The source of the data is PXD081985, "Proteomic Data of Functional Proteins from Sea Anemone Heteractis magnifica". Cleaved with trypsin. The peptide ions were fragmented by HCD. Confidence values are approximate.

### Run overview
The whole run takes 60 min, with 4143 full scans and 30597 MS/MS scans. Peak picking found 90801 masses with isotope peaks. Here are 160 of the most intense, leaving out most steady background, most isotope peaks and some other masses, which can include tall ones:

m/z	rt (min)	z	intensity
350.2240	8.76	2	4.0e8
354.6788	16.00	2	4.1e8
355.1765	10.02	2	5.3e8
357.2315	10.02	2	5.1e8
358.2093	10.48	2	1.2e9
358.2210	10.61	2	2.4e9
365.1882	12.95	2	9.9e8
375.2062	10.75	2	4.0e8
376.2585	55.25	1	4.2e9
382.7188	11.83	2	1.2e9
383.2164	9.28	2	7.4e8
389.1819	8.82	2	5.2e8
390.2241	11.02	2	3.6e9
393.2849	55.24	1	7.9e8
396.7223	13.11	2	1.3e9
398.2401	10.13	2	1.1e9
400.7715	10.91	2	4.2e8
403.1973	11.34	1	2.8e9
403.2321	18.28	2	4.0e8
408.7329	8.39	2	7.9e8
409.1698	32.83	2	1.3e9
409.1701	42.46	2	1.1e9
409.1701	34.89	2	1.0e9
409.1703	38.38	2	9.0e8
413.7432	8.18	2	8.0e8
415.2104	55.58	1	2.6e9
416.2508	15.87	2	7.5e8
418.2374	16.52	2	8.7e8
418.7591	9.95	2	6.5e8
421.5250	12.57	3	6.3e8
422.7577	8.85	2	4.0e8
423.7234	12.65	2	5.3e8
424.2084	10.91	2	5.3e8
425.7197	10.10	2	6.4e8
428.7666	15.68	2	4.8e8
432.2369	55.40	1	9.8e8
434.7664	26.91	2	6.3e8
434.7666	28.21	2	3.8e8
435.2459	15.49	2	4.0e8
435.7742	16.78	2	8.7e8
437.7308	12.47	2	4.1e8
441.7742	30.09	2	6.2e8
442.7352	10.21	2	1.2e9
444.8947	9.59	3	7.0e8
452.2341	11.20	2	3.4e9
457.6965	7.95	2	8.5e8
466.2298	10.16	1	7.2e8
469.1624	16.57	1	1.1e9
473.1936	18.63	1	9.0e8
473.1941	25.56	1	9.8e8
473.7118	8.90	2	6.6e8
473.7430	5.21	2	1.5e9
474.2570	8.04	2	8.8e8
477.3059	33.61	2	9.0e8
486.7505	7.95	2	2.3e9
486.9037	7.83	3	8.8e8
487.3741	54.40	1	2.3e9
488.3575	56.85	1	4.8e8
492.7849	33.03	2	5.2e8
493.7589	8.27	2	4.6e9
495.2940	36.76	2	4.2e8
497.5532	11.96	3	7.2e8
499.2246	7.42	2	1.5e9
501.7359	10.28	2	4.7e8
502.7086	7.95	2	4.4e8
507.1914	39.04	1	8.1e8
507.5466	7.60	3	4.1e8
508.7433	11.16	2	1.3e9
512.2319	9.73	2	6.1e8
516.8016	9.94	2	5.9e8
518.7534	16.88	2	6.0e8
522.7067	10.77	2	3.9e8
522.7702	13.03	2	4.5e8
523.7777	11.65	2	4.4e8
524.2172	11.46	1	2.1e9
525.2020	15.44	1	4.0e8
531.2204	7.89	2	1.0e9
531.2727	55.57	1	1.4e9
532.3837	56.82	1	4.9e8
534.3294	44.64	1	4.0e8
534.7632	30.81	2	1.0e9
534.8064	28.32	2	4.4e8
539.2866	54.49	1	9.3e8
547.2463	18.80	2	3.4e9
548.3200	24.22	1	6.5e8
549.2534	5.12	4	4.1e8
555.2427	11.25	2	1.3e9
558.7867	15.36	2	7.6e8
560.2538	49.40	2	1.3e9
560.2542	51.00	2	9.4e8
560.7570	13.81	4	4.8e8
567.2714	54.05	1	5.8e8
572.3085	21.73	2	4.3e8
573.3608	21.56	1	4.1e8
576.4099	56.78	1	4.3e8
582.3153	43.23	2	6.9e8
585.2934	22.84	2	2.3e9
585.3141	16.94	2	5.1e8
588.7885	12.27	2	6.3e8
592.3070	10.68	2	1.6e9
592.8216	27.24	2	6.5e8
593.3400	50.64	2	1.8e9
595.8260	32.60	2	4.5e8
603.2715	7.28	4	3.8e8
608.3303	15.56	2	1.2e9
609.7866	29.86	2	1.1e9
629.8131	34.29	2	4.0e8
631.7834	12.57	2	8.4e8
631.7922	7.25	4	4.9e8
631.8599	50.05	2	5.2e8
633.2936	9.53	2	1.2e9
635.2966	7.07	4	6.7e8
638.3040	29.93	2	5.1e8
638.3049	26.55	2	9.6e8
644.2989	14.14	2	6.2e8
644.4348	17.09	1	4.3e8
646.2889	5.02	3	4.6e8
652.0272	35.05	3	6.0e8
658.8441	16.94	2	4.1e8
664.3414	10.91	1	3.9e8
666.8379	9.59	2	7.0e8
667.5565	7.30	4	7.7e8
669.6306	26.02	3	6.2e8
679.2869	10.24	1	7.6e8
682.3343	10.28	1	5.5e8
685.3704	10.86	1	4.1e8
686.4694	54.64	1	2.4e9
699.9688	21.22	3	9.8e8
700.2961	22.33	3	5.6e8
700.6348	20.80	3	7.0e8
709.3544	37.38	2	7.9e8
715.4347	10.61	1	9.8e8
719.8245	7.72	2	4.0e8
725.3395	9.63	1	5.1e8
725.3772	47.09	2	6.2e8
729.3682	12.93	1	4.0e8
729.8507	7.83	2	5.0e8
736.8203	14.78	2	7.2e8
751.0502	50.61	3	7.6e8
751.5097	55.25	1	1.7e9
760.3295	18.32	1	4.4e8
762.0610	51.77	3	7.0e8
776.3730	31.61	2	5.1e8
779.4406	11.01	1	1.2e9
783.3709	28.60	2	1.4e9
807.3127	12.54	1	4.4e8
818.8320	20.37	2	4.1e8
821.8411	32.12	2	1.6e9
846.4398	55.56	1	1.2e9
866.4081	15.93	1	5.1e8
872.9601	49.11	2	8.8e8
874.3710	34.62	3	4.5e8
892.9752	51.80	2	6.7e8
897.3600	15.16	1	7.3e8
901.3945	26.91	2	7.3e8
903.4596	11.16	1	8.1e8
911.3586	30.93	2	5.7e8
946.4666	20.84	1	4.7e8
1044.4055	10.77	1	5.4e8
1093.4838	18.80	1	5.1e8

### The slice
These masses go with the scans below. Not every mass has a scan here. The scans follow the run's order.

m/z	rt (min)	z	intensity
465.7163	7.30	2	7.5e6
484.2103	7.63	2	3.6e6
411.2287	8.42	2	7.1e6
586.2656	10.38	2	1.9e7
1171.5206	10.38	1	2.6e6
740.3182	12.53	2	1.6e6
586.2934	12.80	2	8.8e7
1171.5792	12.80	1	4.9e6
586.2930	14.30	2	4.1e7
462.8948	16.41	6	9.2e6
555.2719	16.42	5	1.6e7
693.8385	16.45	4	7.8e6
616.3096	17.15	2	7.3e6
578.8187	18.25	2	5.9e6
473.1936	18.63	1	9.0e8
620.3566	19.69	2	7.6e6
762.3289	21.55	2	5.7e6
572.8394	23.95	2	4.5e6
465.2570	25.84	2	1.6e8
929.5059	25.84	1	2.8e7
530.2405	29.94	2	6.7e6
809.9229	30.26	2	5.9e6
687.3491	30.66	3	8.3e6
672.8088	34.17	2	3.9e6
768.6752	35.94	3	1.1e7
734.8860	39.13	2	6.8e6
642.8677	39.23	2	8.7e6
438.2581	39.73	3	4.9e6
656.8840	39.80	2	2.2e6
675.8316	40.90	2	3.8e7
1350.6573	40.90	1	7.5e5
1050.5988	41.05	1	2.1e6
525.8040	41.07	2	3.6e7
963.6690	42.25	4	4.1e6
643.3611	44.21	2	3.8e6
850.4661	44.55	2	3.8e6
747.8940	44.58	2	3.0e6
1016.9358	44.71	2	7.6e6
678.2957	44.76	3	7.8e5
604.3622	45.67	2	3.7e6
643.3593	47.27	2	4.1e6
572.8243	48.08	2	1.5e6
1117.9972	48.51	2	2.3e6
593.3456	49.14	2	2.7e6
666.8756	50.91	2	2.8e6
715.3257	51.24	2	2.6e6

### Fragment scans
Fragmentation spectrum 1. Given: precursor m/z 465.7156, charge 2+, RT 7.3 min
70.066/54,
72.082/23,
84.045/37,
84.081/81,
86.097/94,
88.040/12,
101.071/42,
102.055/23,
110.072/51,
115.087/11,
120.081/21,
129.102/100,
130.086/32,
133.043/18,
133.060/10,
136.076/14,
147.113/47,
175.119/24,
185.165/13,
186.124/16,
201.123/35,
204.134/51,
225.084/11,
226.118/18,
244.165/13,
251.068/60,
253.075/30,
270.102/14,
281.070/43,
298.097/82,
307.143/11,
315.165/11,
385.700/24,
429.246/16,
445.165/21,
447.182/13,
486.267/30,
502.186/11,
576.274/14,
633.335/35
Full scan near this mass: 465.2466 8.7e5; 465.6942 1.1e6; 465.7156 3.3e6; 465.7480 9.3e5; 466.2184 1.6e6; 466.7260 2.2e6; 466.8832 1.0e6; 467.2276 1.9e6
Peak identities: 147.113 = y1 +K, 204.134 = y2 +G, 429.246 = y4 +PQ, 486.267 = y5 +G, 633.335 = y6 +F, 385.700 = y7²⁺ +H, 298.097 = b2 +C[+57.0215]H, 445.165 = b3 +F, 502.186 = b4 +G, 129.102 = y1-H2O, 130.086 = y1-NH3, 186.124 = y2-H2O, 315.165 = y3-NH3, 133.043 = a1, 270.102 = a2, 226.118 = int(PQ), 70.066 = Imm-P, 84.045 = Imm-Q-NH3, 84.081 = Imm-K-NH3, 101.071 = Imm-Q, 110.072 = Imm-H, 120.081 = Imm-F
Candidates, best first:
1. C[+57.0215]HFGPQGK - 99%

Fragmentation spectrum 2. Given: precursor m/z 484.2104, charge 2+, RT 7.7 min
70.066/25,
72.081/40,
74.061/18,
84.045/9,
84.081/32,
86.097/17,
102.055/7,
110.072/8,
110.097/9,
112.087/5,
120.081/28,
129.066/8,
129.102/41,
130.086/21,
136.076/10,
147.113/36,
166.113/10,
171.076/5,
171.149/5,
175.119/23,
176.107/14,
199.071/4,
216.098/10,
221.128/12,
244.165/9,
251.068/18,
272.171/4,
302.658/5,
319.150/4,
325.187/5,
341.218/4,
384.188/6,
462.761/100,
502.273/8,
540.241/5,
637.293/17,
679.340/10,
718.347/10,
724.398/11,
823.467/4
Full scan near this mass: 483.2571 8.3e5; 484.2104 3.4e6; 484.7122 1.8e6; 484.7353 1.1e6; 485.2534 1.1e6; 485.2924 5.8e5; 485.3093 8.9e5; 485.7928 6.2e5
Peak identities: 175.119 = y1 +R, 540.241 = y4 +YSD, 637.293 = y5 +P, 319.150 = y5²⁺, 216.098 = b2 +TN, 199.071 = b2-NH3, 74.061 = a1, 70.066 = Imm-P, 112.087 = Imm-R-NH3, 136.076 = Imm-Y
Candidates, best first:
1. TNDPYSDR - 95%

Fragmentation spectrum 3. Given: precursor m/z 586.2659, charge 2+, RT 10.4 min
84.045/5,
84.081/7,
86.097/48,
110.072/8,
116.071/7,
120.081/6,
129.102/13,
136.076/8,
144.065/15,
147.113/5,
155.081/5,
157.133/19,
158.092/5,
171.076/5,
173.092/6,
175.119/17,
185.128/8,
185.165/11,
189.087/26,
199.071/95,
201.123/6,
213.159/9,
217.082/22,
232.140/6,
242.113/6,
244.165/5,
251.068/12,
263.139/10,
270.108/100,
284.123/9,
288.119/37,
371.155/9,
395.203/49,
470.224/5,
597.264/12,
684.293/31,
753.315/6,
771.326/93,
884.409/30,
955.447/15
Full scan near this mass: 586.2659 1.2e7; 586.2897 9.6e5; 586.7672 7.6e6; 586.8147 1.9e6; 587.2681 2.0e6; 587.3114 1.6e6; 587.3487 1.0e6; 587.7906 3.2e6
Peak identities: 175.119 = y1 +R, 232.140 = y2 +G, 395.203 = y3 +Y, 597.264 = y5 +SD, 684.293 = y6 +S, 771.326 = y7 +S, 884.409 = y8 +L, 955.447 = y9 +A, 217.082 = b2 +DT, 288.119 = b3 +A, 158.092 = y1-NH3, 753.315 = y7-H2O, 199.071 = b2-H2O, 270.108 = b3-H2O, 470.224 = b5-H2O, 189.087 = a2, 155.081 = int(TA-H2O), 157.133 = int(AL-CO), 173.092 = int(TA), 185.128 = int(AL), 201.123 = int(LS), 86.097 = Imm-L/I, 136.076 = Imm-Y
Candidates, best first:
1. DTALSSSDYGR - 99%

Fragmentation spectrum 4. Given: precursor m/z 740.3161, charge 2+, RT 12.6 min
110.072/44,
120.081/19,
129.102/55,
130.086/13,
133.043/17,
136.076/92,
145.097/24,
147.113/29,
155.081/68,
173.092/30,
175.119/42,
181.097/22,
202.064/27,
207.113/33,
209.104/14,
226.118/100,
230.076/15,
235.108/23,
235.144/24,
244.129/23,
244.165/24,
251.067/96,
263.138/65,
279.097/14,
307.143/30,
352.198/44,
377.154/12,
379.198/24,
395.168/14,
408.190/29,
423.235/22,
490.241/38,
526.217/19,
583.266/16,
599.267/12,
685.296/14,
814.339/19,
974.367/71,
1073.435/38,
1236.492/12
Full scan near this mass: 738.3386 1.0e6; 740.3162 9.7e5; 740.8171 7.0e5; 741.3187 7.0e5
Peak identities: 147.113 = y1 +K, 307.143 = y2 +C[+57.0215], 408.190 = y3 +T, 685.296 = y5 +NY, 814.339 = y6 +E, 974.367 = y7 +C[+57.0215], 1073.435 = y8 +V, 1236.492 = y9 +Y, 173.092 = b2 +AT, 244.129 = b3 +A, 129.102 = y1-H2O, 130.086 = y1-NH3, 155.081 = b2-H2O, 226.118 = b3-H2O, 145.097 = a2, 207.113 = int(AY-CO), 235.108 = int(AY), 235.144 = int(YV-CO), 263.138 = int(YV), 133.043 = Imm-C(cam), 136.076 = Imm-Y
Candidates, best first:
1. ATAYVC[+57.0215]ENYTC[+57.0215]K - 99%

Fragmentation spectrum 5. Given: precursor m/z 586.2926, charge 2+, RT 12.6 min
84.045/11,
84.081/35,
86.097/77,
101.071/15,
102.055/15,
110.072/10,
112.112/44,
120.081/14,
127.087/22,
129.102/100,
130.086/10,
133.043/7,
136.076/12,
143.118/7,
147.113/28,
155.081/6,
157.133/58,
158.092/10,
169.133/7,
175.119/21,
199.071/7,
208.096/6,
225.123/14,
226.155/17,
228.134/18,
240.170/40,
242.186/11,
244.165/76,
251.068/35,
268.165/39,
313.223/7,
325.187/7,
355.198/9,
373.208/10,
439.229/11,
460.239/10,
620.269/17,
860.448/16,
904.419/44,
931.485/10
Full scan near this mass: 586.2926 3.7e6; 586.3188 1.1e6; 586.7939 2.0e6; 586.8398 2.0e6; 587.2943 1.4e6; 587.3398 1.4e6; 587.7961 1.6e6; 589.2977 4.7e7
Peak identities: 147.113 = y1 +K, 244.165 = y2 +P, 373.208 = y3 +E, 460.239 = y4 +S, 620.269 = y5 +C[+57.0215], 904.419 = y8 +GNI, 268.165 = b2 +[+26.0157]-IQ, 325.187 = b3 +G, 439.229 = b4 +N, 129.102 = y1-H2O, 130.086 = y1-NH3, 226.155 = y2-H2O, 355.198 = y3-H2O, 112.112 = a1, 240.170 = a2, 228.134 = int(NI), 84.045 = Imm-E-H2O, 84.081 = Imm-K-NH3, 86.097 = Imm-L/I, 101.071 = Imm-Q, 102.055 = Imm-E, 133.043 = Imm-C(cam)
Candidates, best first:
1. [+26.0157]-IQGNIC[+57.0215]SEPK - 90%

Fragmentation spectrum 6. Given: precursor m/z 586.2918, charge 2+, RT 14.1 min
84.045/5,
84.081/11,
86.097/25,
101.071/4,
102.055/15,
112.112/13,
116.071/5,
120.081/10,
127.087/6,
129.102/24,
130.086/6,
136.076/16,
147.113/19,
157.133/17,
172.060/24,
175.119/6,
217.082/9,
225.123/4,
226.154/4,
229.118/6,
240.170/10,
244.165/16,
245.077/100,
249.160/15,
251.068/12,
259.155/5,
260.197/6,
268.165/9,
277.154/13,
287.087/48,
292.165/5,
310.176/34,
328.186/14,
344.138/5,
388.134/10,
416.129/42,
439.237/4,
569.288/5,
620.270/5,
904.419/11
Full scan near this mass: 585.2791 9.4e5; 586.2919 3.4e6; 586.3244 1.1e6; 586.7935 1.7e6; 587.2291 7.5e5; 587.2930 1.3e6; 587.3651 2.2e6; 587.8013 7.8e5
The same precursor as scan 5. Recurring here: scan 5's b2, y1, y2, y5 and y8.
Peak identities: 147.113 = y1 +K, 244.165 = y2 +P, 620.270 = y5 +C[+57.0215]SE, 904.419 = y8 +GNI, 268.165 = b2 +[+26.0157]-IQ, 129.102 = y1-H2O, 130.086 = y1-NH3, 226.154 = y2-H2O, 112.112 = a1, 240.170 = a2, 84.045 = Imm-E-H2O, 84.081 = Imm-K-NH3, 86.097 = Imm-L/I, 101.071 = Imm-Q, 102.055 = Imm-E
Candidates, best first:
1. [+26.0157]-IQGNIC[+57.0215]SEPK - 75%
2. none of these - 25%

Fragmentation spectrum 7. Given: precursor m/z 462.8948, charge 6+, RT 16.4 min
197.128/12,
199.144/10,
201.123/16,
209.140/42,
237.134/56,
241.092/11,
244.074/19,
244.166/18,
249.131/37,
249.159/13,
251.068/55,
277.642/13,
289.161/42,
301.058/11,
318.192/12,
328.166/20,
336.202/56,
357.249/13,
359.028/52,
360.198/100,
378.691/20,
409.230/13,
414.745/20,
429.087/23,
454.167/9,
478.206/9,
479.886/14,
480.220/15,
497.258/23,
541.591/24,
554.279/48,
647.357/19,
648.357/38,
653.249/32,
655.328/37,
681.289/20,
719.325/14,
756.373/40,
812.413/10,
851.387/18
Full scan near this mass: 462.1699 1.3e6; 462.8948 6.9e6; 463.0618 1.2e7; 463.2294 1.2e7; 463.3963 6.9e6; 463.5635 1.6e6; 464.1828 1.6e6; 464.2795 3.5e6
Peak identities: 289.161 = y3 +GGR, 360.198 = y4 +A, 497.258 = y5 +H, 249.131 = y5²⁺, 554.279 = y6 +G, 277.642 = y6²⁺, 655.328 = y7 +T, 328.166 = y7²⁺, 756.373 = y8 +T, 378.691 = y8²⁺, 719.325 = y15²⁺, 479.886 = y15³⁺, 541.591 = y17³⁺ +GK, 199.144 = int(VV), 201.123 = int(SL), 209.140 = int(VH-CO), 237.134 = int(VH), 336.202 = int(VVH), 480.220 = y15³⁺ isotope
Candidates, best first:
1. SVVVHVGEDDLGKGGHDDSLTTGHAGGR - 90%

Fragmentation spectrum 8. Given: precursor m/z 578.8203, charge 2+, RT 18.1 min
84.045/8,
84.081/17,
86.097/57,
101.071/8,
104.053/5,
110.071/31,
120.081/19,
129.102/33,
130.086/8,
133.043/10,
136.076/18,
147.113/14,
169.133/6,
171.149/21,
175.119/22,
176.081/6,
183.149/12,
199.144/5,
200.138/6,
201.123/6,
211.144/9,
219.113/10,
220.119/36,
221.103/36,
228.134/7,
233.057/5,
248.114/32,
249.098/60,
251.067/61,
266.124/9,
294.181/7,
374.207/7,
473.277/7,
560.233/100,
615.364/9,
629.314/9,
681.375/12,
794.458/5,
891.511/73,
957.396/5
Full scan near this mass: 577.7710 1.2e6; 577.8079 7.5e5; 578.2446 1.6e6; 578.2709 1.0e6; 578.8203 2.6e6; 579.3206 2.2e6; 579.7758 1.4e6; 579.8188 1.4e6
Peak identities: 175.119 = y1 +R, 681.375 = y5, 794.458 = y6 +L, 891.511 = y7 +P, 266.124 = b2 +QH, 248.114 = b2-H2O, 249.098 = b2-NH3, 101.071 = a1, 183.149 = int(PL-CO), 211.144 = int(PL), 374.207 = int(PLY), 473.277 = int(PLYV), 84.045 = Imm-Q-NH3, 86.097 = Imm-L/I, 104.053 = Imm-M, 110.071 = Imm-H, 136.076 = Imm-Y
Candidates, best first:
1. QHPLYVIMR - 99%

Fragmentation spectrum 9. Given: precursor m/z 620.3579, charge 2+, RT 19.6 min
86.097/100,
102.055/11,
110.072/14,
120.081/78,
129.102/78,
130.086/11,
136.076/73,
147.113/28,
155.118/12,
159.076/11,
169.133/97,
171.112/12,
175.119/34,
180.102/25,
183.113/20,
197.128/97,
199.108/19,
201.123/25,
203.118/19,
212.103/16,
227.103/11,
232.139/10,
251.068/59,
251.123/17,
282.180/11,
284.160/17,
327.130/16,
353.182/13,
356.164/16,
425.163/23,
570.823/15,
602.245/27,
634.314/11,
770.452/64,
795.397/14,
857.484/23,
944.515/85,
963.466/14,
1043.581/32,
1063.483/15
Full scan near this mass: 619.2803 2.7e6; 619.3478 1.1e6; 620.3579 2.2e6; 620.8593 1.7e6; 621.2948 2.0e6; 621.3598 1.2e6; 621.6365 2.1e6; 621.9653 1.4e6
Peak identities: 175.119 = y1 +R, 770.452 = y7, 857.484 = y8 +S, 944.515 = y9 +S, 1043.581 = y10 +V, 570.823 = y11²⁺ +P, 197.128 = b2 +VP, 169.133 = a2, 183.113 = int(TV-H2O), 201.123 = int(TV), 282.180 = int(PAL), 284.160 = int(PVS), 86.097 = Imm-L/I
Candidates, best first:
1. VPVSSPALTVNR - 99%

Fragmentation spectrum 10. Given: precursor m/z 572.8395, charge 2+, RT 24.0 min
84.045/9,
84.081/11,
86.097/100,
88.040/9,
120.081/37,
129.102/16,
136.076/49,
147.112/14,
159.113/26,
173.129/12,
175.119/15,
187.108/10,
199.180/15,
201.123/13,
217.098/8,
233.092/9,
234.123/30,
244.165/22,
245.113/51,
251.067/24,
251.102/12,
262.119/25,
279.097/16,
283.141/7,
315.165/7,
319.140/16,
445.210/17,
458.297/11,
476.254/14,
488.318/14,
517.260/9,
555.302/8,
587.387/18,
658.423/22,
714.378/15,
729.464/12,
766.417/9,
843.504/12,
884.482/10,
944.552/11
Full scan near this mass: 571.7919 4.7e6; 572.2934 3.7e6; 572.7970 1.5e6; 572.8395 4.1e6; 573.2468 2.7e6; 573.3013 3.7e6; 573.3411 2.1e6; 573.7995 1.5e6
Peak identities: 175.119 = y1 +R, 488.318 = y4 +TVL, 587.387 = y5 +V, 658.423 = y6 +A, 729.464 = y7 +A, 843.504 = y8 +N, 944.552 = y9 +T, 201.123 = b2 +LS, 173.129 = a2, 86.097 = Imm-L/I
Candidates, best first:
1. LSTNAAVTVLR - 99%

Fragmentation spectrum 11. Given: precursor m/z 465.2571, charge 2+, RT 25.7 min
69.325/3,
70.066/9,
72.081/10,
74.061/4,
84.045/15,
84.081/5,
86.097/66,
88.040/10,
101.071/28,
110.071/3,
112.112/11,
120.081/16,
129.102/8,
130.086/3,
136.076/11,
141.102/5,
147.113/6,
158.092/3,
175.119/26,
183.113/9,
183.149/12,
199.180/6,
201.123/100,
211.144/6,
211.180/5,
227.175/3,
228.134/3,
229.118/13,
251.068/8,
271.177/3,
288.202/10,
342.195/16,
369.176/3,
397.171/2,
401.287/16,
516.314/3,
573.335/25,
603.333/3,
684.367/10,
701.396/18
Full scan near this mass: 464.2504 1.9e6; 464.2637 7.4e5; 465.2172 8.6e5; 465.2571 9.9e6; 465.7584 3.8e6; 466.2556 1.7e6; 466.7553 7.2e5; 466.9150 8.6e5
Peak identities: 175.119 = y1 +R, 288.202 = y2 +L, 401.287 = y3 +L, 516.314 = y4 +D, 573.335 = y5 +G, 701.396 = y6 +Q, 229.118 = b2 +DL, 158.092 = y1-NH3, 271.177 = y2-NH3, 684.367 = y6-NH3, 342.195 = y6-H2O²⁺, 397.171 = b4-NH3, 88.040 = a1, 201.123 = a2, 199.180 = int(LL-CO), 227.175 = int(LL), 84.045 = Imm-Q-NH3, 86.097 = Imm-L/I, 101.071 = Imm-Q
Candidates, best first:
1. DLQGDLLR - 99%

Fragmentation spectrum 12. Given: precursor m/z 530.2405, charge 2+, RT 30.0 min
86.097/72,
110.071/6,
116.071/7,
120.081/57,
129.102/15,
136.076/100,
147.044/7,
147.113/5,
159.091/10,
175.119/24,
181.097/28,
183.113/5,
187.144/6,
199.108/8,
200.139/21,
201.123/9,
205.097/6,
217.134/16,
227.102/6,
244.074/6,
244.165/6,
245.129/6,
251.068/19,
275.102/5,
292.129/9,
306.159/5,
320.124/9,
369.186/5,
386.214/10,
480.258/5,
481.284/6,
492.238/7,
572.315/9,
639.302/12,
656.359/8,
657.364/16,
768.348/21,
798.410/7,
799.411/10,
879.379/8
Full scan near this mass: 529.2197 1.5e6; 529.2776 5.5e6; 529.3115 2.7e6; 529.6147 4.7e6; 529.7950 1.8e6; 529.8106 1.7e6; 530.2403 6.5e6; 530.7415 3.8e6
Peak identities: 175.119 = y1 +R, 306.159 = y2 +M, 492.238 = y3 +W, 639.302 = y4 +F, 768.348 = y5 +E, 292.129 = b2 +YQ, 879.379 = y6-NH3, 275.102 = b2-NH3, 120.081 = Imm-F, 136.076 = Imm-Y, 159.091 = Imm-W
Candidates, best first:
1. YQEFWMR - 98%

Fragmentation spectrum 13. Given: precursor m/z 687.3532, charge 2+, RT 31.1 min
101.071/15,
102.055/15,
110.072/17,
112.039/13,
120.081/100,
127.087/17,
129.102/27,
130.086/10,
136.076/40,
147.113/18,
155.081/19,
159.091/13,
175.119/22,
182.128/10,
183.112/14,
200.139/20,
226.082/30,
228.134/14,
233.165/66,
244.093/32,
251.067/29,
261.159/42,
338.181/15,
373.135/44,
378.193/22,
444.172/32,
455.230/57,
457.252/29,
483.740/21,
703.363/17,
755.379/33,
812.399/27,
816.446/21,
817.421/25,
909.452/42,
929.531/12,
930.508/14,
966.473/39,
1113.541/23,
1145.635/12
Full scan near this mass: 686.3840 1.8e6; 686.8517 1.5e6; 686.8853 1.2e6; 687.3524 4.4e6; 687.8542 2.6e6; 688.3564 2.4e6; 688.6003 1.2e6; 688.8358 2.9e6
Peak identities: 175.119 = y1 +R, 457.252 = y4 +PNA, 755.379 = y7 +PSN, 378.193 = y7²⁺, 812.399 = y8 +G, 909.452 = y9 +P, 455.230 = y9²⁺, 966.473 = y10 +G, 483.740 = y10²⁺, 1113.541 = y11 +F, 261.159 = b2 +FL, 233.165 = a2, 127.087 = int(GP-CO), 155.081 = int(GP), 120.081 = Imm-F
Candidates, best first:
1. FLFGPGPSNPNAR - 99%

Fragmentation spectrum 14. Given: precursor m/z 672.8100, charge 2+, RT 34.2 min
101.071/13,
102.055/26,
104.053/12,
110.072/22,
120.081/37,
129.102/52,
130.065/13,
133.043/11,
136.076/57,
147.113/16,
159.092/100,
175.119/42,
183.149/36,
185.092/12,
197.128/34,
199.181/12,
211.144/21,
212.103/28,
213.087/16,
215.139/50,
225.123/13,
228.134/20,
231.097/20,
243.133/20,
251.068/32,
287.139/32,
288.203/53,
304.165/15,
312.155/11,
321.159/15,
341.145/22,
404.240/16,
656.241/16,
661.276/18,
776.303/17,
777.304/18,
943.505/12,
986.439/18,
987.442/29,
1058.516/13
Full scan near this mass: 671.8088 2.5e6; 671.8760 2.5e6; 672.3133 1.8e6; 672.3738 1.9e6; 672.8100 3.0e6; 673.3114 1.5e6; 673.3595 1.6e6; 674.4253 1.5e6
Peak identities: 175.119 = y1 +R, 661.276 = y4 +YC[+57.0215]Y, 776.303 = y5 +D, 986.439 = y7 +PL, 243.133 = b2 +EI, 321.159 = y2-NH3, 225.123 = b2-H2O, 102.055 = a1, 215.139 = a2, 133.043 = Imm-C(cam), 136.076 = Imm-Y, 777.304 = y5 isotope, 987.442 = y7 isotope
Candidates, best first:
1. EINPLDYC[+57.0215]YR picked at isotope +2 - 95%

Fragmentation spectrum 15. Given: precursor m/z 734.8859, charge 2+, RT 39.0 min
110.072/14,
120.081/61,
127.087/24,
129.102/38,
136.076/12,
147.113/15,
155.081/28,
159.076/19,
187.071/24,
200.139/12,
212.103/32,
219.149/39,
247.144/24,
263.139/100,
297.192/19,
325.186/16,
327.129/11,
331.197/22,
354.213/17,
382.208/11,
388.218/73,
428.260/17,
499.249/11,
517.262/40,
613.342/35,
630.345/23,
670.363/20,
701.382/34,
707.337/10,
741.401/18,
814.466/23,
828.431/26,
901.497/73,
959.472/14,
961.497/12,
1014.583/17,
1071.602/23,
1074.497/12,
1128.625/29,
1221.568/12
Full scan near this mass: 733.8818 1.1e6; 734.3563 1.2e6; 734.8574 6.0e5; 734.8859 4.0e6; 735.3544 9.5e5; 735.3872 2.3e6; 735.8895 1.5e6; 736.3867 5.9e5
Peak identities: 147.113 = y1 +K, 331.197 = y3 +PS, 388.218 = y4 +G, 517.262 = y5 +E, 630.345 = y6 +I, 701.382 = y7 +A, 814.466 = y8 +L, 901.497 = y9 +S, 1014.583 = y10 +L, 1071.602 = y11 +G, 1128.625 = y12 +G, 613.342 = y13²⁺ +P, 187.071 = b2 +DA, 129.102 = y1-H2O, 499.249 = y5-H2O, 159.076 = a2, 127.087 = int(GP-CO), 155.081 = int(GP), 212.103 = int(GPG), 325.186 = int(PGGL)
Candidates, best first:
1. DAGPGGLSLAIEGPSK - 99%

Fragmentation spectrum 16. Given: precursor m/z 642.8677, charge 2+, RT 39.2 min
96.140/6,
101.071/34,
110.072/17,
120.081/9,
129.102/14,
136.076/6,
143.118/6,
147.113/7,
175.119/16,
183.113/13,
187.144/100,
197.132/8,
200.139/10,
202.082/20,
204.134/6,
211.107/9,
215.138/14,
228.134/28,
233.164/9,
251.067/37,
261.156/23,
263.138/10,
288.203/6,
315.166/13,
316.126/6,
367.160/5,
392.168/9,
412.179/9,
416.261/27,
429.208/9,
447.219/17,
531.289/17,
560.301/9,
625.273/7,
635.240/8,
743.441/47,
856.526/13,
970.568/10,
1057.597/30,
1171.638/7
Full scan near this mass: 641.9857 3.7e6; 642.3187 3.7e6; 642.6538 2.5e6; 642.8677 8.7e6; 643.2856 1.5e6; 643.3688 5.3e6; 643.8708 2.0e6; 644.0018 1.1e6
Peak identities: 175.119 = y1 +R, 288.203 = y2 +L, 416.261 = y3 +Q, 531.289 = y4 +D, 743.441 = y6 +VL, 856.526 = y7 +L, 970.568 = y8 +N, 1057.597 = y9 +S, 1171.638 = y10 +N, 228.134 = b2 +IN, 315.166 = b3 +S, 429.208 = b4 +N, 211.107 = b2-NH3, 412.179 = b4-NH3, 200.139 = a2, 316.126 = int(NSN), 101.071 = Imm-Q
Candidates, best first:
1. INSNLVLDQLR - 99%

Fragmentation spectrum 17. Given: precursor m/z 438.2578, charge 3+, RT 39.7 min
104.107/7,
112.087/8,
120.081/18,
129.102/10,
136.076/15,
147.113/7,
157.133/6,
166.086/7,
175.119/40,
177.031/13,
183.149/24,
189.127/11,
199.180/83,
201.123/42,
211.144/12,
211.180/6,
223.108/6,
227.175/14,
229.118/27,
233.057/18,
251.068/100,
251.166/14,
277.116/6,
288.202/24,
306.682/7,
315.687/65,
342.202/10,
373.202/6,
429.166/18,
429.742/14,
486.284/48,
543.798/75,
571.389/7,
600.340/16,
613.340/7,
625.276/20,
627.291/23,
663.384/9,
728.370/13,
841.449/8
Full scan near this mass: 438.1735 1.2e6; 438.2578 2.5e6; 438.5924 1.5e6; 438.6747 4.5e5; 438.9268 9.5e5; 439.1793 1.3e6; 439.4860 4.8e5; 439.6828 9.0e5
Peak identities: 175.119 = y1 +R, 251.166 = y4²⁺ +GIR, 315.687 = y5²⁺ +E, 373.202 = y6²⁺ +D, 429.742 = y7²⁺ +L, 486.284 = y8²⁺ +L, 543.798 = y9²⁺ +D, 600.340 = y10²⁺ +I, 227.175 = b2 +LI, 342.202 = b3 +D, 613.340 = y5-NH3, 306.682 = y5-H2O²⁺, 728.370 = y6-NH3, 841.449 = y7-NH3, 199.180 = a2, 201.123 = int(ID-CO), 229.118 = int(ID), 112.087 = Imm-R-NH3
Candidates, best first:
1. LIDLLDEGIRR - 99%

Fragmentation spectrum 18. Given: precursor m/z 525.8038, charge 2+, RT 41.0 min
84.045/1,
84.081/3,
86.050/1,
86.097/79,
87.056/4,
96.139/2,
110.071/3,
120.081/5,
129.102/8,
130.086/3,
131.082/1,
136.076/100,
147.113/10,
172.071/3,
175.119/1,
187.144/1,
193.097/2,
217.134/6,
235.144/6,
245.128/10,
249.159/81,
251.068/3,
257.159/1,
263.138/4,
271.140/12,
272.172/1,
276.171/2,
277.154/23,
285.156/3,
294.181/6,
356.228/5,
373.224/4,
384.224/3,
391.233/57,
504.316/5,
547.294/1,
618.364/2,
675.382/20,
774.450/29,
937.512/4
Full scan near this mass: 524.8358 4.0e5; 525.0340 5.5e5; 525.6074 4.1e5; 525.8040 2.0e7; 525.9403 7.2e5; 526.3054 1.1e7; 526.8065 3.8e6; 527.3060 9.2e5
Peak identities: 147.113 = y1 +K, 294.181 = y2 +F, 391.233 = y3 +P, 504.316 = y4 +L, 618.364 = y5 +N, 675.382 = y6 +G, 774.450 = y7 +V, 937.512 = y8 +Y, 277.154 = b2 +LY, 129.102 = y1-H2O, 130.086 = y1-NH3, 276.171 = y2-H2O, 373.224 = y3-H2O, 249.159 = a2, 172.071 = int(GN), 217.134 = int(PF-CO), 235.144 = int(YV-CO), 245.128 = int(PF), 263.138 = int(YV), 271.140 = int(VGN), 285.156 = int(GNL), 384.224 = int(VGNL), 84.081 = Imm-K-NH3, 86.097 = Imm-L/I, 87.056 = Imm-N, 120.081 = Imm-F, 136.076 = Imm-Y
Candidates, best first:
1. LYVGNLPFK - 99%

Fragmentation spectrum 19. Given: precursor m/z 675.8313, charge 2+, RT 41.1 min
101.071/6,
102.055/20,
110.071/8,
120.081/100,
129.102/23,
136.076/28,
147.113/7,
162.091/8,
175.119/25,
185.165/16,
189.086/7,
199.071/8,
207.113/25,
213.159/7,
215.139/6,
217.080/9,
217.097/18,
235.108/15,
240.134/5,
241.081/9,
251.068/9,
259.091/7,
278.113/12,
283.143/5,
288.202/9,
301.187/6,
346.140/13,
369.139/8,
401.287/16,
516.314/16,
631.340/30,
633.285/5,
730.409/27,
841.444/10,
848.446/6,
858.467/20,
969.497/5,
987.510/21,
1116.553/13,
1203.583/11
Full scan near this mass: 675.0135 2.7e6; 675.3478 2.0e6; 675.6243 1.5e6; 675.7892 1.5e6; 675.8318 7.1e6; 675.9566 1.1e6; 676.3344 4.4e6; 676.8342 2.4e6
Peak identities: 175.119 = y1 +R, 288.202 = y2 +L, 401.287 = y3 +I, 516.314 = y4 +D, 631.340 = y5 +D, 730.409 = y6 +V, 858.467 = y7 +Q, 987.510 = y8 +E, 1116.553 = y9 +E, 1203.583 = y10 +S, 235.108 = b2 +FS, 841.444 = y7-NH3, 969.497 = y8-H2O, 217.097 = b2-H2O, 346.140 = b3-H2O, 207.113 = a2, 189.086 = int(SE-CO), 199.071 = int(SE-H2O), 217.080 = int(SE), 241.081 = int(EE-H2O), 259.091 = int(EE), 101.071 = Imm-Q, 102.055 = Imm-E, 120.081 = Imm-F
Candidates, best first:
1. FSEEQVDDILR - 99%

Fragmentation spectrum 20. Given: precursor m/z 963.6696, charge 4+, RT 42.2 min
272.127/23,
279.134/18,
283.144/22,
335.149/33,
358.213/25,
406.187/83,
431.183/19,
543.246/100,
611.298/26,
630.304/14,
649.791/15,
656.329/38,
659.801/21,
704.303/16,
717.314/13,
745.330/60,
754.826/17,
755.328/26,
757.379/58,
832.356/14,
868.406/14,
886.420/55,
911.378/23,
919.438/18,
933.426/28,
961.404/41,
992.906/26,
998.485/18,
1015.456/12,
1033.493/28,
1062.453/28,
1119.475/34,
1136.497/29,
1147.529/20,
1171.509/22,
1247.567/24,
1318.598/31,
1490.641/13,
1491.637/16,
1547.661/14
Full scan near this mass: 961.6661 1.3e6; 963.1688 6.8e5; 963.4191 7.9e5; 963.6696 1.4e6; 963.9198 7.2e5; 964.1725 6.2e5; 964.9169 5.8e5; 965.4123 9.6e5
Peak identities: 335.149 = y2 +C[+57.0215]R, 406.187 = y3 +A, 543.246 = y4 +H, 272.127 = y4²⁺, 656.329 = y5 +L, 757.379 = y6 +T, 886.420 = y7 +E, 1033.493 = y8 +F, 1147.529 = y9 +N, 1318.598 = y11 +GN, 659.801 = y11²⁺, 717.314 = y12²⁺ +N[+0.9840], 1490.641 = y13 +G, 1547.661 = y14 +G, 911.378 = y17²⁺ +GGC[+57.0215], 992.906 = y18²⁺ +Y, 1171.509 = y21²⁺ +PFI, 630.304 = b4, 745.330 = b5 +D, 832.356 = b6 +S, 961.404 = b7 +E, 1062.453 = b8 +T, 1119.475 = b9 +G, 1247.567 = b10 +K, 704.303 = b11²⁺ +C[+57.0215], 754.826 = b12²⁺ +T, 933.426 = b15²⁺ +PFI, 868.406 = y7-H2O, 358.213 = int(PFI), 755.328 = b12²⁺ isotope, 1491.637 = y13 isotope
Candidates, best first:
1. RFYYDSETGKC[+57.0215]TPFIYGGC[+57.0215]GGN[+0.9840]GNNFETLHAC[+57.0215]R picked at isotope +2 - 90%

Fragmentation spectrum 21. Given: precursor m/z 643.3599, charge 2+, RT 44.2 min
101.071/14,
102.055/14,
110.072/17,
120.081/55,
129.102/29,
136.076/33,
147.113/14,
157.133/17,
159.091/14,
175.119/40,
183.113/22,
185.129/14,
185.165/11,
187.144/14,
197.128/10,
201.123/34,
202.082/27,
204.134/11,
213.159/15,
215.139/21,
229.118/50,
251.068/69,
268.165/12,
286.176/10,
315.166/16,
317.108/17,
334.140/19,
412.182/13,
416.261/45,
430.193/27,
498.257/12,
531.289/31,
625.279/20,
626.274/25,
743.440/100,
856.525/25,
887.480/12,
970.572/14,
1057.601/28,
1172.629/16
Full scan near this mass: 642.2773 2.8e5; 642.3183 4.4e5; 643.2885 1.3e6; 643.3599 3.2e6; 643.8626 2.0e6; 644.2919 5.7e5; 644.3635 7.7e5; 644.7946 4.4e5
Compared with scan 16, the neutral mass is about 0.98 Da heavier. The peaks in common include that scan's y1, y3, y4, y6, y7, y8 and y9. Shifted by that mass: scan 16's b2 to 229.118, b4 to 430.193, y10 to 1172.629.
Peak identities: 175.119 = y1 +R, 416.261 = y3 +QL, 531.289 = y4 +D, 743.440 = y6 +VL, 856.525 = y7 +L, 970.572 = y8 +N, 1057.601 = y9 +S, 1172.629 = y10 +N[+0.9840], 229.118 = b2 +IN[+0.9840], 430.193 = b4 +SN, 412.182 = b4-H2O, 201.123 = a2, 185.165 = int(LV-CO), 202.082 = int(SN), 213.159 = int(LV), 315.166 = int(SNL), 317.108 = int(N[+0.9840]SN), 101.071 = Imm-Q
Candidates, best first:
1. IN[+0.9840]SNLVLDQLR - 99%

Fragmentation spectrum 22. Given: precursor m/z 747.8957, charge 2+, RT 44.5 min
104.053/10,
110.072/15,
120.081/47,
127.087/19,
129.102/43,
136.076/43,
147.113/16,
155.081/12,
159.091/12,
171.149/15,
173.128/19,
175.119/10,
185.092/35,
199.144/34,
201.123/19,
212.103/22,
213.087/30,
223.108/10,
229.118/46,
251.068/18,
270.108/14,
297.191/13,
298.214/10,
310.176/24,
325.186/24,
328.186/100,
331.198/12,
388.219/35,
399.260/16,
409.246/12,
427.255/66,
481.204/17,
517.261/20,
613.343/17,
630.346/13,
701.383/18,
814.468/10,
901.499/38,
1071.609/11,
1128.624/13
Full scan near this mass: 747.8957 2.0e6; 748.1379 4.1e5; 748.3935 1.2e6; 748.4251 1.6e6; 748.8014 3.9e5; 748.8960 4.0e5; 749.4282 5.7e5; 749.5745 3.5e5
Relative to scan 15, the neutral mass is about 26.02 Da heavier. Shared peaks include that scan's y5, y6, y7, y8, y9, y11, y12 and y13²⁺. Moved by the same mass: scan 15's b2 to 213.087.
Peak identities: 147.113 = y1 +K, 331.198 = y3 +PS, 388.219 = y4 +G, 517.261 = y5 +E, 630.346 = y6 +I, 701.383 = y7 +A, 814.468 = y8 +L, 901.499 = y9 +S, 1071.609 = y11 +GL, 1128.624 = y12 +G, 613.343 = y13²⁺ +P, 213.087 = b2 +[+26.0157]-DA, 270.108 = b3 +G, 481.204 = b6 +PGG, 129.102 = y1-H2O, 185.092 = a2, 212.103 = int(GPG), 298.214 = int(LAI), 325.186 = int(PGGL), 427.255 = int(LAIE)
Candidates, best first:
1. [+26.0157]-DAGPGGLSLAIEGPSK - 85%
2. none of these - 15%

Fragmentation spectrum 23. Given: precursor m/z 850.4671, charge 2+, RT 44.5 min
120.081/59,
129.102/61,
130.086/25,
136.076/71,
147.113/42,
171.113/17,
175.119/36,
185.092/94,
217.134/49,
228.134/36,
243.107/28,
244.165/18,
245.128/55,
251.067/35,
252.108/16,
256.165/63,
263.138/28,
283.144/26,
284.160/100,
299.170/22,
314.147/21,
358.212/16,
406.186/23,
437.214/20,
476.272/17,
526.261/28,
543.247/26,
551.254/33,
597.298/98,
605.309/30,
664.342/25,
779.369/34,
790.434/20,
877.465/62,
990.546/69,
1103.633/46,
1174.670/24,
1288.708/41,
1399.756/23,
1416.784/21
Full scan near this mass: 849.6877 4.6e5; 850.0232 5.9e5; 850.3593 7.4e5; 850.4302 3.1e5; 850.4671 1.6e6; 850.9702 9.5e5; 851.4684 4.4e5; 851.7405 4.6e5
Peak identities: 147.113 = y1 +K, 476.272 = y4 +SLE, 605.309 = y5 +E, 790.434 = y7 +GK, 877.465 = y8 +S, 990.546 = y9 +I, 1103.633 = y10 +I, 1174.670 = y11 +A, 1288.708 = y12 +N, 1416.784 = y13 +Q, 185.092 = b2 +[+42.0106]-AA, 284.160 = b3 +V, 526.261 = b5 +QN, 597.298 = b6 +A, 129.102 = y1-H2O, 130.086 = y1-NH3, 1399.756 = y13-NH3, 256.165 = a3, 171.113 = int(AV), 228.134 = int(VQ), 243.107 = int(QN), 299.170 = int(AVQ), 314.147 = int(QNA)
Candidates, best first:
1. [+42.0106]-AAVQNAIISGKESLEK - 99%

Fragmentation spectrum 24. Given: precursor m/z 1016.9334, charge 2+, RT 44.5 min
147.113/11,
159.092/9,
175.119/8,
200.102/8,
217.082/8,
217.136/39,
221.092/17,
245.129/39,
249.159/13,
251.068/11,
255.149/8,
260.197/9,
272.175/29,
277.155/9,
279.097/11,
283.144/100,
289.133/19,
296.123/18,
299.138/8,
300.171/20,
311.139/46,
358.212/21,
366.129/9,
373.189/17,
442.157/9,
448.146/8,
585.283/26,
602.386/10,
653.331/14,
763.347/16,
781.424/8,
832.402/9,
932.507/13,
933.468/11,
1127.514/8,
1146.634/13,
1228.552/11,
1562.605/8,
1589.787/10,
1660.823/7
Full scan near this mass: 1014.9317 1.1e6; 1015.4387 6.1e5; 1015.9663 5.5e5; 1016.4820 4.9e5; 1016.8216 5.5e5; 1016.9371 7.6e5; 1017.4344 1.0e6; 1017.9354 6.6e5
Peak identities: 296.123 = y3 +YGG, 653.331 = y6 +PFI, 781.424 = y7 +K, 1127.514 = y10 +GEC[+57.0215], 1228.552 = y11 +T, 311.139 = b2 +FY, 283.144 = a2, 358.212 = int(PFI), 366.129 = int(YDS), 442.157 = int(YYD), 448.146 = int(TGEC[+57.0215])
Candidates, best first:
1. FYYDSETGEC[+57.0215]KPFIYGG - 90%

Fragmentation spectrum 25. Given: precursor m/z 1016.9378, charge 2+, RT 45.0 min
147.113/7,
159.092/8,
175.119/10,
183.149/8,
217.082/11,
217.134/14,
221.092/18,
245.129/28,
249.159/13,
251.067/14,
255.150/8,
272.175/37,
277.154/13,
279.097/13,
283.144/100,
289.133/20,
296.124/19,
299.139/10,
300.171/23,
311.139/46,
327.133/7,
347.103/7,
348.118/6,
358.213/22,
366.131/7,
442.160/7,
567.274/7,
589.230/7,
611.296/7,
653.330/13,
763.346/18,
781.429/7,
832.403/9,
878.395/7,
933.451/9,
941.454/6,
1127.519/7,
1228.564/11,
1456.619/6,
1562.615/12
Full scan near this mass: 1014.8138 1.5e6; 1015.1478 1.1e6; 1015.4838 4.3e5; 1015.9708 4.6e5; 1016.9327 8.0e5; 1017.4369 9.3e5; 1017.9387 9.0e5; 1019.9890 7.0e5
Same precursor as scan 24. The peaks in common include scan 24's b2, y3, y6, y7, y10 and y11.
Peak identities: 296.124 = y3 +YGG, 653.330 = y6 +PFI, 781.429 = y7 +K, 941.454 = y8 +C[+57.0215], 1127.519 = y10 +GE, 1228.564 = y11 +T, 311.139 = b2 +FY, 589.230 = b4 +YD, 283.144 = a2, 347.103 = int(GEC[+57.0215]), 348.118 = int(YDS-H2O), 358.213 = int(PFI), 366.131 = int(YDS), 442.160 = int(YYD)
Candidates, best first:
1. FYYDSETGEC[+57.0215]KPFIYGG - 99%

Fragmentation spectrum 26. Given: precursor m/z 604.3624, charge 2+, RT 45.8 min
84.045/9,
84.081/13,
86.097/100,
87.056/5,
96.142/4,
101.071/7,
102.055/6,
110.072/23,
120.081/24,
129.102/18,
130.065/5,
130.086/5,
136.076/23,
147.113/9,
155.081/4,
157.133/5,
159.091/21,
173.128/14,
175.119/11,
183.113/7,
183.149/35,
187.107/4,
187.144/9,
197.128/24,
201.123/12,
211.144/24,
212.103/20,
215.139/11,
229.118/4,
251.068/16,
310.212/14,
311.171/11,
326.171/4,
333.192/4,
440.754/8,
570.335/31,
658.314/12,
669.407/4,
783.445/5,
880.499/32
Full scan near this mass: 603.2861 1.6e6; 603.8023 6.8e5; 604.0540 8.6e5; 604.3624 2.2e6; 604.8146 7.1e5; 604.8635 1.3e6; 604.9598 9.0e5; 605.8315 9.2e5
Peak identities: 175.119 = y1 +R, 570.335 = y5, 669.407 = y6 +V, 783.445 = y7 +N, 880.499 = y8 +P, 440.754 = y8²⁺, 215.139 = b2 +IT, 197.128 = b2-H2O, 310.212 = b3-H2O, 187.144 = a2, 155.081 = int(PG), 183.149 = int(LP-CO), 211.144 = int(LP), 212.103 = int(PN), 311.171 = int(PNV), 84.045 = Imm-Q-NH3, 86.097 = Imm-L/I, 87.056 = Imm-N, 101.071 = Imm-Q
Candidates, best first:
1. ITLPNVPGLQR - 99%

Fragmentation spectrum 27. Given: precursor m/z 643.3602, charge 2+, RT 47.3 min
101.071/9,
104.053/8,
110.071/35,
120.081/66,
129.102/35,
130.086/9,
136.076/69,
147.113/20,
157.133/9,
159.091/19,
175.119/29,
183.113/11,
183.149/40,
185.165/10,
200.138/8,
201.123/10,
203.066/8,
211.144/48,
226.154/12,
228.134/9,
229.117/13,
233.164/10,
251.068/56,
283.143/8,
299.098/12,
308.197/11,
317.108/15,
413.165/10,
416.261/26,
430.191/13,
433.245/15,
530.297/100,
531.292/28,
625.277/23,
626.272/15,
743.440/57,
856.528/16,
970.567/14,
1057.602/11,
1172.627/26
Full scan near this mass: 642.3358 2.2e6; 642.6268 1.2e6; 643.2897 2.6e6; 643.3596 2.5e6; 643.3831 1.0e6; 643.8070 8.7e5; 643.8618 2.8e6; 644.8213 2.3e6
The same precursor as scan 21, but 3 min later. Shared peaks include that scan's y1, y3, y4, y6, y7, y8, y9 and y10.
Peak identities: 175.119 = y1 +R, 416.261 = y3 +QL, 531.292 = y4 +D, 743.440 = y6 +VL, 856.528 = y7 +L, 970.567 = y8 +N, 1057.602 = y9 +S, 1172.627 = y10 +N[+0.9840], 229.117 = b2 +IN[+0.9840], 430.191 = b4 +SN, 413.165 = b4-NH3, 201.123 = a2, 299.098 = int(N[+0.9840]SN-H2O), 317.108 = int(N[+0.9840]SN), 101.071 = Imm-Q
Candidates, best first:
1. IN[+0.9840]SNLVLDQLR - 99%

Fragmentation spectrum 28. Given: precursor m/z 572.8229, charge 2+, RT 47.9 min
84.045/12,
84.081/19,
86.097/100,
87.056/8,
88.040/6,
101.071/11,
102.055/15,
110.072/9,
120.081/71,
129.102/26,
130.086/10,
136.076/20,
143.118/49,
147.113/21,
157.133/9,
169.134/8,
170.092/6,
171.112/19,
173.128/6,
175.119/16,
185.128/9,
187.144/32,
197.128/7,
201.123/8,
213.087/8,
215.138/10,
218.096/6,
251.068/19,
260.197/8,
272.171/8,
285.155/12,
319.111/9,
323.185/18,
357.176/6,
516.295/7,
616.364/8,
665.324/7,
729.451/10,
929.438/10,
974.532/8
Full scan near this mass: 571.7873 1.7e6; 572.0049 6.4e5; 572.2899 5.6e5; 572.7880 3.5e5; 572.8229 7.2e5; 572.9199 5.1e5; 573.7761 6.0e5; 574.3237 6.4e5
Peak identities: 147.113 = y1 +K, 260.197 = y2 +L, 616.364 = y5 +QDI, 729.451 = y6 +I, 974.532 = y8 +NM, 171.112 = b2 +AV, 285.155 = b3 +N, 129.102 = y1-H2O, 130.086 = y1-NH3, 143.118 = a2, 357.176 = int(IQD), 84.045 = Imm-Q-NH3, 84.081 = Imm-K-NH3, 86.097 = Imm-L/I, 87.056 = Imm-N, 88.040 = Imm-D, 101.071 = Imm-Q
Candidates, best first:
1. AVNMIQDILK - 99%

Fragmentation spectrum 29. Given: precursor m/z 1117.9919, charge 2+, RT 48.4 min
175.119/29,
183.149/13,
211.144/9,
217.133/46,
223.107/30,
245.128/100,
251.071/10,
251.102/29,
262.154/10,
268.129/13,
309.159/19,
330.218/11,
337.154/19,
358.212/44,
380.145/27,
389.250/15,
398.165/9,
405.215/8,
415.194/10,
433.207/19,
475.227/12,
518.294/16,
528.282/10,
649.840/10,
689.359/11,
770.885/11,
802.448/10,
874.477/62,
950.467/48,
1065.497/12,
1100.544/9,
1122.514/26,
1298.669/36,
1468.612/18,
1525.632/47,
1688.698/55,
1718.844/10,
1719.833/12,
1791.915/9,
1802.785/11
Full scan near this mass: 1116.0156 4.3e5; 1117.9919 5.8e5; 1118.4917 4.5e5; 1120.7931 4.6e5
Peak identities: 175.119 = y1 +R, 389.250 = y3 +TL, 518.294 = y4 +E, 950.467 = y8, 1065.497 = y9 +N[+0.9840], 1122.514 = y10 +G
Candidates, best first:
1. C[+57.0215]TPFIYGGC[+57.0215]GGN[+0.9840]GNNFETLR - 75%
2. none of these - 25%

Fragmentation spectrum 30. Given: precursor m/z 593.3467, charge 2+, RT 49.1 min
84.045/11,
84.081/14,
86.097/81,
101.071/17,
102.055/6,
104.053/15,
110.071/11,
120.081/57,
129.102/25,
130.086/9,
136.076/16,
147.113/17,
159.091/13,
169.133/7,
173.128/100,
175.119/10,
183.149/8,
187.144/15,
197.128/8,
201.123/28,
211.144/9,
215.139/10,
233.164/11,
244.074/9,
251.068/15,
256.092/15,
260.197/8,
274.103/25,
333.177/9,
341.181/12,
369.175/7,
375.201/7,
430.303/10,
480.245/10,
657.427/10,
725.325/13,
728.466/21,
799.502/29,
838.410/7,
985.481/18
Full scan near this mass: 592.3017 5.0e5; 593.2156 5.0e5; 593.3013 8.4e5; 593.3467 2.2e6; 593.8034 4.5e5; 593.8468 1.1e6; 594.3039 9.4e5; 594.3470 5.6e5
Peak identities: 147.113 = y1 +K, 260.197 = y2 +L, 430.303 = y4 +GL, 657.427 = y6 +VQ, 728.466 = y7 +A, 799.502 = y8 +A, 274.103 = b3 +GDT, 129.102 = y1-H2O, 130.086 = y1-NH3, 256.092 = b3-H2O, 369.175 = b4-H2O, 84.045 = Imm-Q-NH3, 84.081 = Imm-K-NH3, 86.097 = Imm-L/I, 101.071 = Imm-Q
Candidates, best first:
1. GDTLAAVQGLLK - 99%

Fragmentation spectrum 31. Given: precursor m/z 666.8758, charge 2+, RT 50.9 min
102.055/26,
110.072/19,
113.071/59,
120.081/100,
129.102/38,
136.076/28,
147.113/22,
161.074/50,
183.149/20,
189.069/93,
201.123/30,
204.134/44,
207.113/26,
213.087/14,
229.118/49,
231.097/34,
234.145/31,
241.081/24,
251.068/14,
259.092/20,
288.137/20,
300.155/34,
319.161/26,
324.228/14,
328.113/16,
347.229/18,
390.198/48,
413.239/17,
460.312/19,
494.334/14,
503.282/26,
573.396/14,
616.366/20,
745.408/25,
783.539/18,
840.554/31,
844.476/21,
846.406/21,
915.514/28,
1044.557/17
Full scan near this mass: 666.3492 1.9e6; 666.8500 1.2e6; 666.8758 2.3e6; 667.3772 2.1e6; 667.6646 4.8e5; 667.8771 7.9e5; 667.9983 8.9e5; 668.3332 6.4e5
Peak identities: 147.113 = y1 +K, 234.145 = y2 +S, 347.229 = y3 +I, 460.312 = y4 +I, 573.396 = y5 +I, 783.539 = y7 +PI, 840.554 = y8 +G, 259.092 = b2 +EE, 129.102 = y1-H2O, 241.081 = b2-H2O, 328.113 = b3-H2O, 102.055 = a1, 231.097 = a2, 324.228 = int(PII), 120.081 = Imm-F
Candidates, best first:
1. EESFGPIIIISK - 99%

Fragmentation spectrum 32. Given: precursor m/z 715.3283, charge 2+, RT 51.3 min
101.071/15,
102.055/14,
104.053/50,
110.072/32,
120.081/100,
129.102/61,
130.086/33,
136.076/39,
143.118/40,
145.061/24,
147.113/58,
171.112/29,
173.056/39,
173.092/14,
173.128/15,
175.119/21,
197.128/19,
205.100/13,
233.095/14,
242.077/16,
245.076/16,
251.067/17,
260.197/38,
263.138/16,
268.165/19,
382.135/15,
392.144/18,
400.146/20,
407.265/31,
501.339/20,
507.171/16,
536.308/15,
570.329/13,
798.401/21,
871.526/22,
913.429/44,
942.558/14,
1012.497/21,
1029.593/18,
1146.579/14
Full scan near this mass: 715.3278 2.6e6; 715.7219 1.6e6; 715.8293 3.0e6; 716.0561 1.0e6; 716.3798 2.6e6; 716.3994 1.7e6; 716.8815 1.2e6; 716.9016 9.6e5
Peak identities: 147.113 = y1 +K, 260.197 = y2 +I, 407.265 = y3 +F, 536.308 = y4 +E, 798.401 = y6 +FD, 913.429 = y7 +D, 1012.497 = y8 +V, 173.056 = b2 +DG, 129.102 = y1-H2O, 130.086 = y1-NH3, 242.077 = b3-H2O, 400.146 = b5-H2O, 145.061 = a2, 245.076 = int(DE), 392.144 = int(FDE), 507.171 = int(DFDE), 102.055 = Imm-E, 120.081 = Imm-F
Candidates, best first:
1. DGSGTVDFDEFIK - 99%

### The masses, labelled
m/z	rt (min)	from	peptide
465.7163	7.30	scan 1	C[+57.0215]HFGPQGK
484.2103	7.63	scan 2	TNDPYSDR
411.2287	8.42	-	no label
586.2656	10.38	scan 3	DTALSSSDYGR
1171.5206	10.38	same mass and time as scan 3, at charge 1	DTALSSSDYGR
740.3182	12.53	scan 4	ATAYVC[+57.0215]ENYTC[+57.0215]K
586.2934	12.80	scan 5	[+26.0157]-IQGNIC[+57.0215]SEPK
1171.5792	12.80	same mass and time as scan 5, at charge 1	[+26.0157]-IQGNIC[+57.0215]SEPK
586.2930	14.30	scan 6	[+26.0157]-IQGNIC[+57.0215]SEPK (uncertain)
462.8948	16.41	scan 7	SVVVHVGEDDLGKGGHDDSLTTGHAGGR
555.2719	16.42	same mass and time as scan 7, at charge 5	SVVVHVGEDDLGKGGHDDSLTTGHAGGR
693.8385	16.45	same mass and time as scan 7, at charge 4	SVVVHVGEDDLGKGGHDDSLTTGHAGGR
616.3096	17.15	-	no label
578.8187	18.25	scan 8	QHPLYVIMR
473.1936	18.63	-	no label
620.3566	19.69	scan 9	VPVSSPALTVNR
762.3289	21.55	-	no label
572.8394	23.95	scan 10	LSTNAAVTVLR
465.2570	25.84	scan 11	DLQGDLLR
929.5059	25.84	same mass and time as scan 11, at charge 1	DLQGDLLR
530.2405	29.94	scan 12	YQEFWMR
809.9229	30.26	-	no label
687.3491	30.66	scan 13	FLFGPGPSNPNAR
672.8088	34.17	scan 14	EINPLDYC[+57.0215]YR picked at isotope +2
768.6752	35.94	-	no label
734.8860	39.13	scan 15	DAGPGGLSLAIEGPSK
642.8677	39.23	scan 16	INSNLVLDQLR
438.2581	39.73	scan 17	LIDLLDEGIRR
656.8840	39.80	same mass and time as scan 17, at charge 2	LIDLLDEGIRR
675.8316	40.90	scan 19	FSEEQVDDILR
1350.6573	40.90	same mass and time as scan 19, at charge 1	FSEEQVDDILR
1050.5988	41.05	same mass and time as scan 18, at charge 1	LYVGNLPFK
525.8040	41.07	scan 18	LYVGNLPFK
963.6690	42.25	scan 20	RFYYDSETGKC[+57.0215]TPFIYGGC[+57.0215]GGN[+0.9840]GNNFETLHAC[+57.0215]R picked at isotope +2
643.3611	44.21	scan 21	IN[+0.9840]SNLVLDQLR
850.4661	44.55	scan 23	[+42.0106]-AAVQNAIISGKESLEK
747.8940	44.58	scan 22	[+26.0157]-DAGPGGLSLAIEGPSK
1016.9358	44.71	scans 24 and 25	FYYDSETGEC[+57.0215]KPFIYGG
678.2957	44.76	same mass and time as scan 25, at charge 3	FYYDSETGEC[+57.0215]KPFIYGG
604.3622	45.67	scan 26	ITLPNVPGLQR
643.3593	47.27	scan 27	IN[+0.9840]SNLVLDQLR
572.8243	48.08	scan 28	AVNMIQDILK
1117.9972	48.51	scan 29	C[+57.0215]TPFIYGGC[+57.0215]GGN[+0.9840]GNNFETLR (uncertain)
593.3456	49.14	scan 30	GDTLAAVQGLLK
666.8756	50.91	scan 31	EESFGPIIIISK
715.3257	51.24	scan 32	DGSGTVDFDEFIK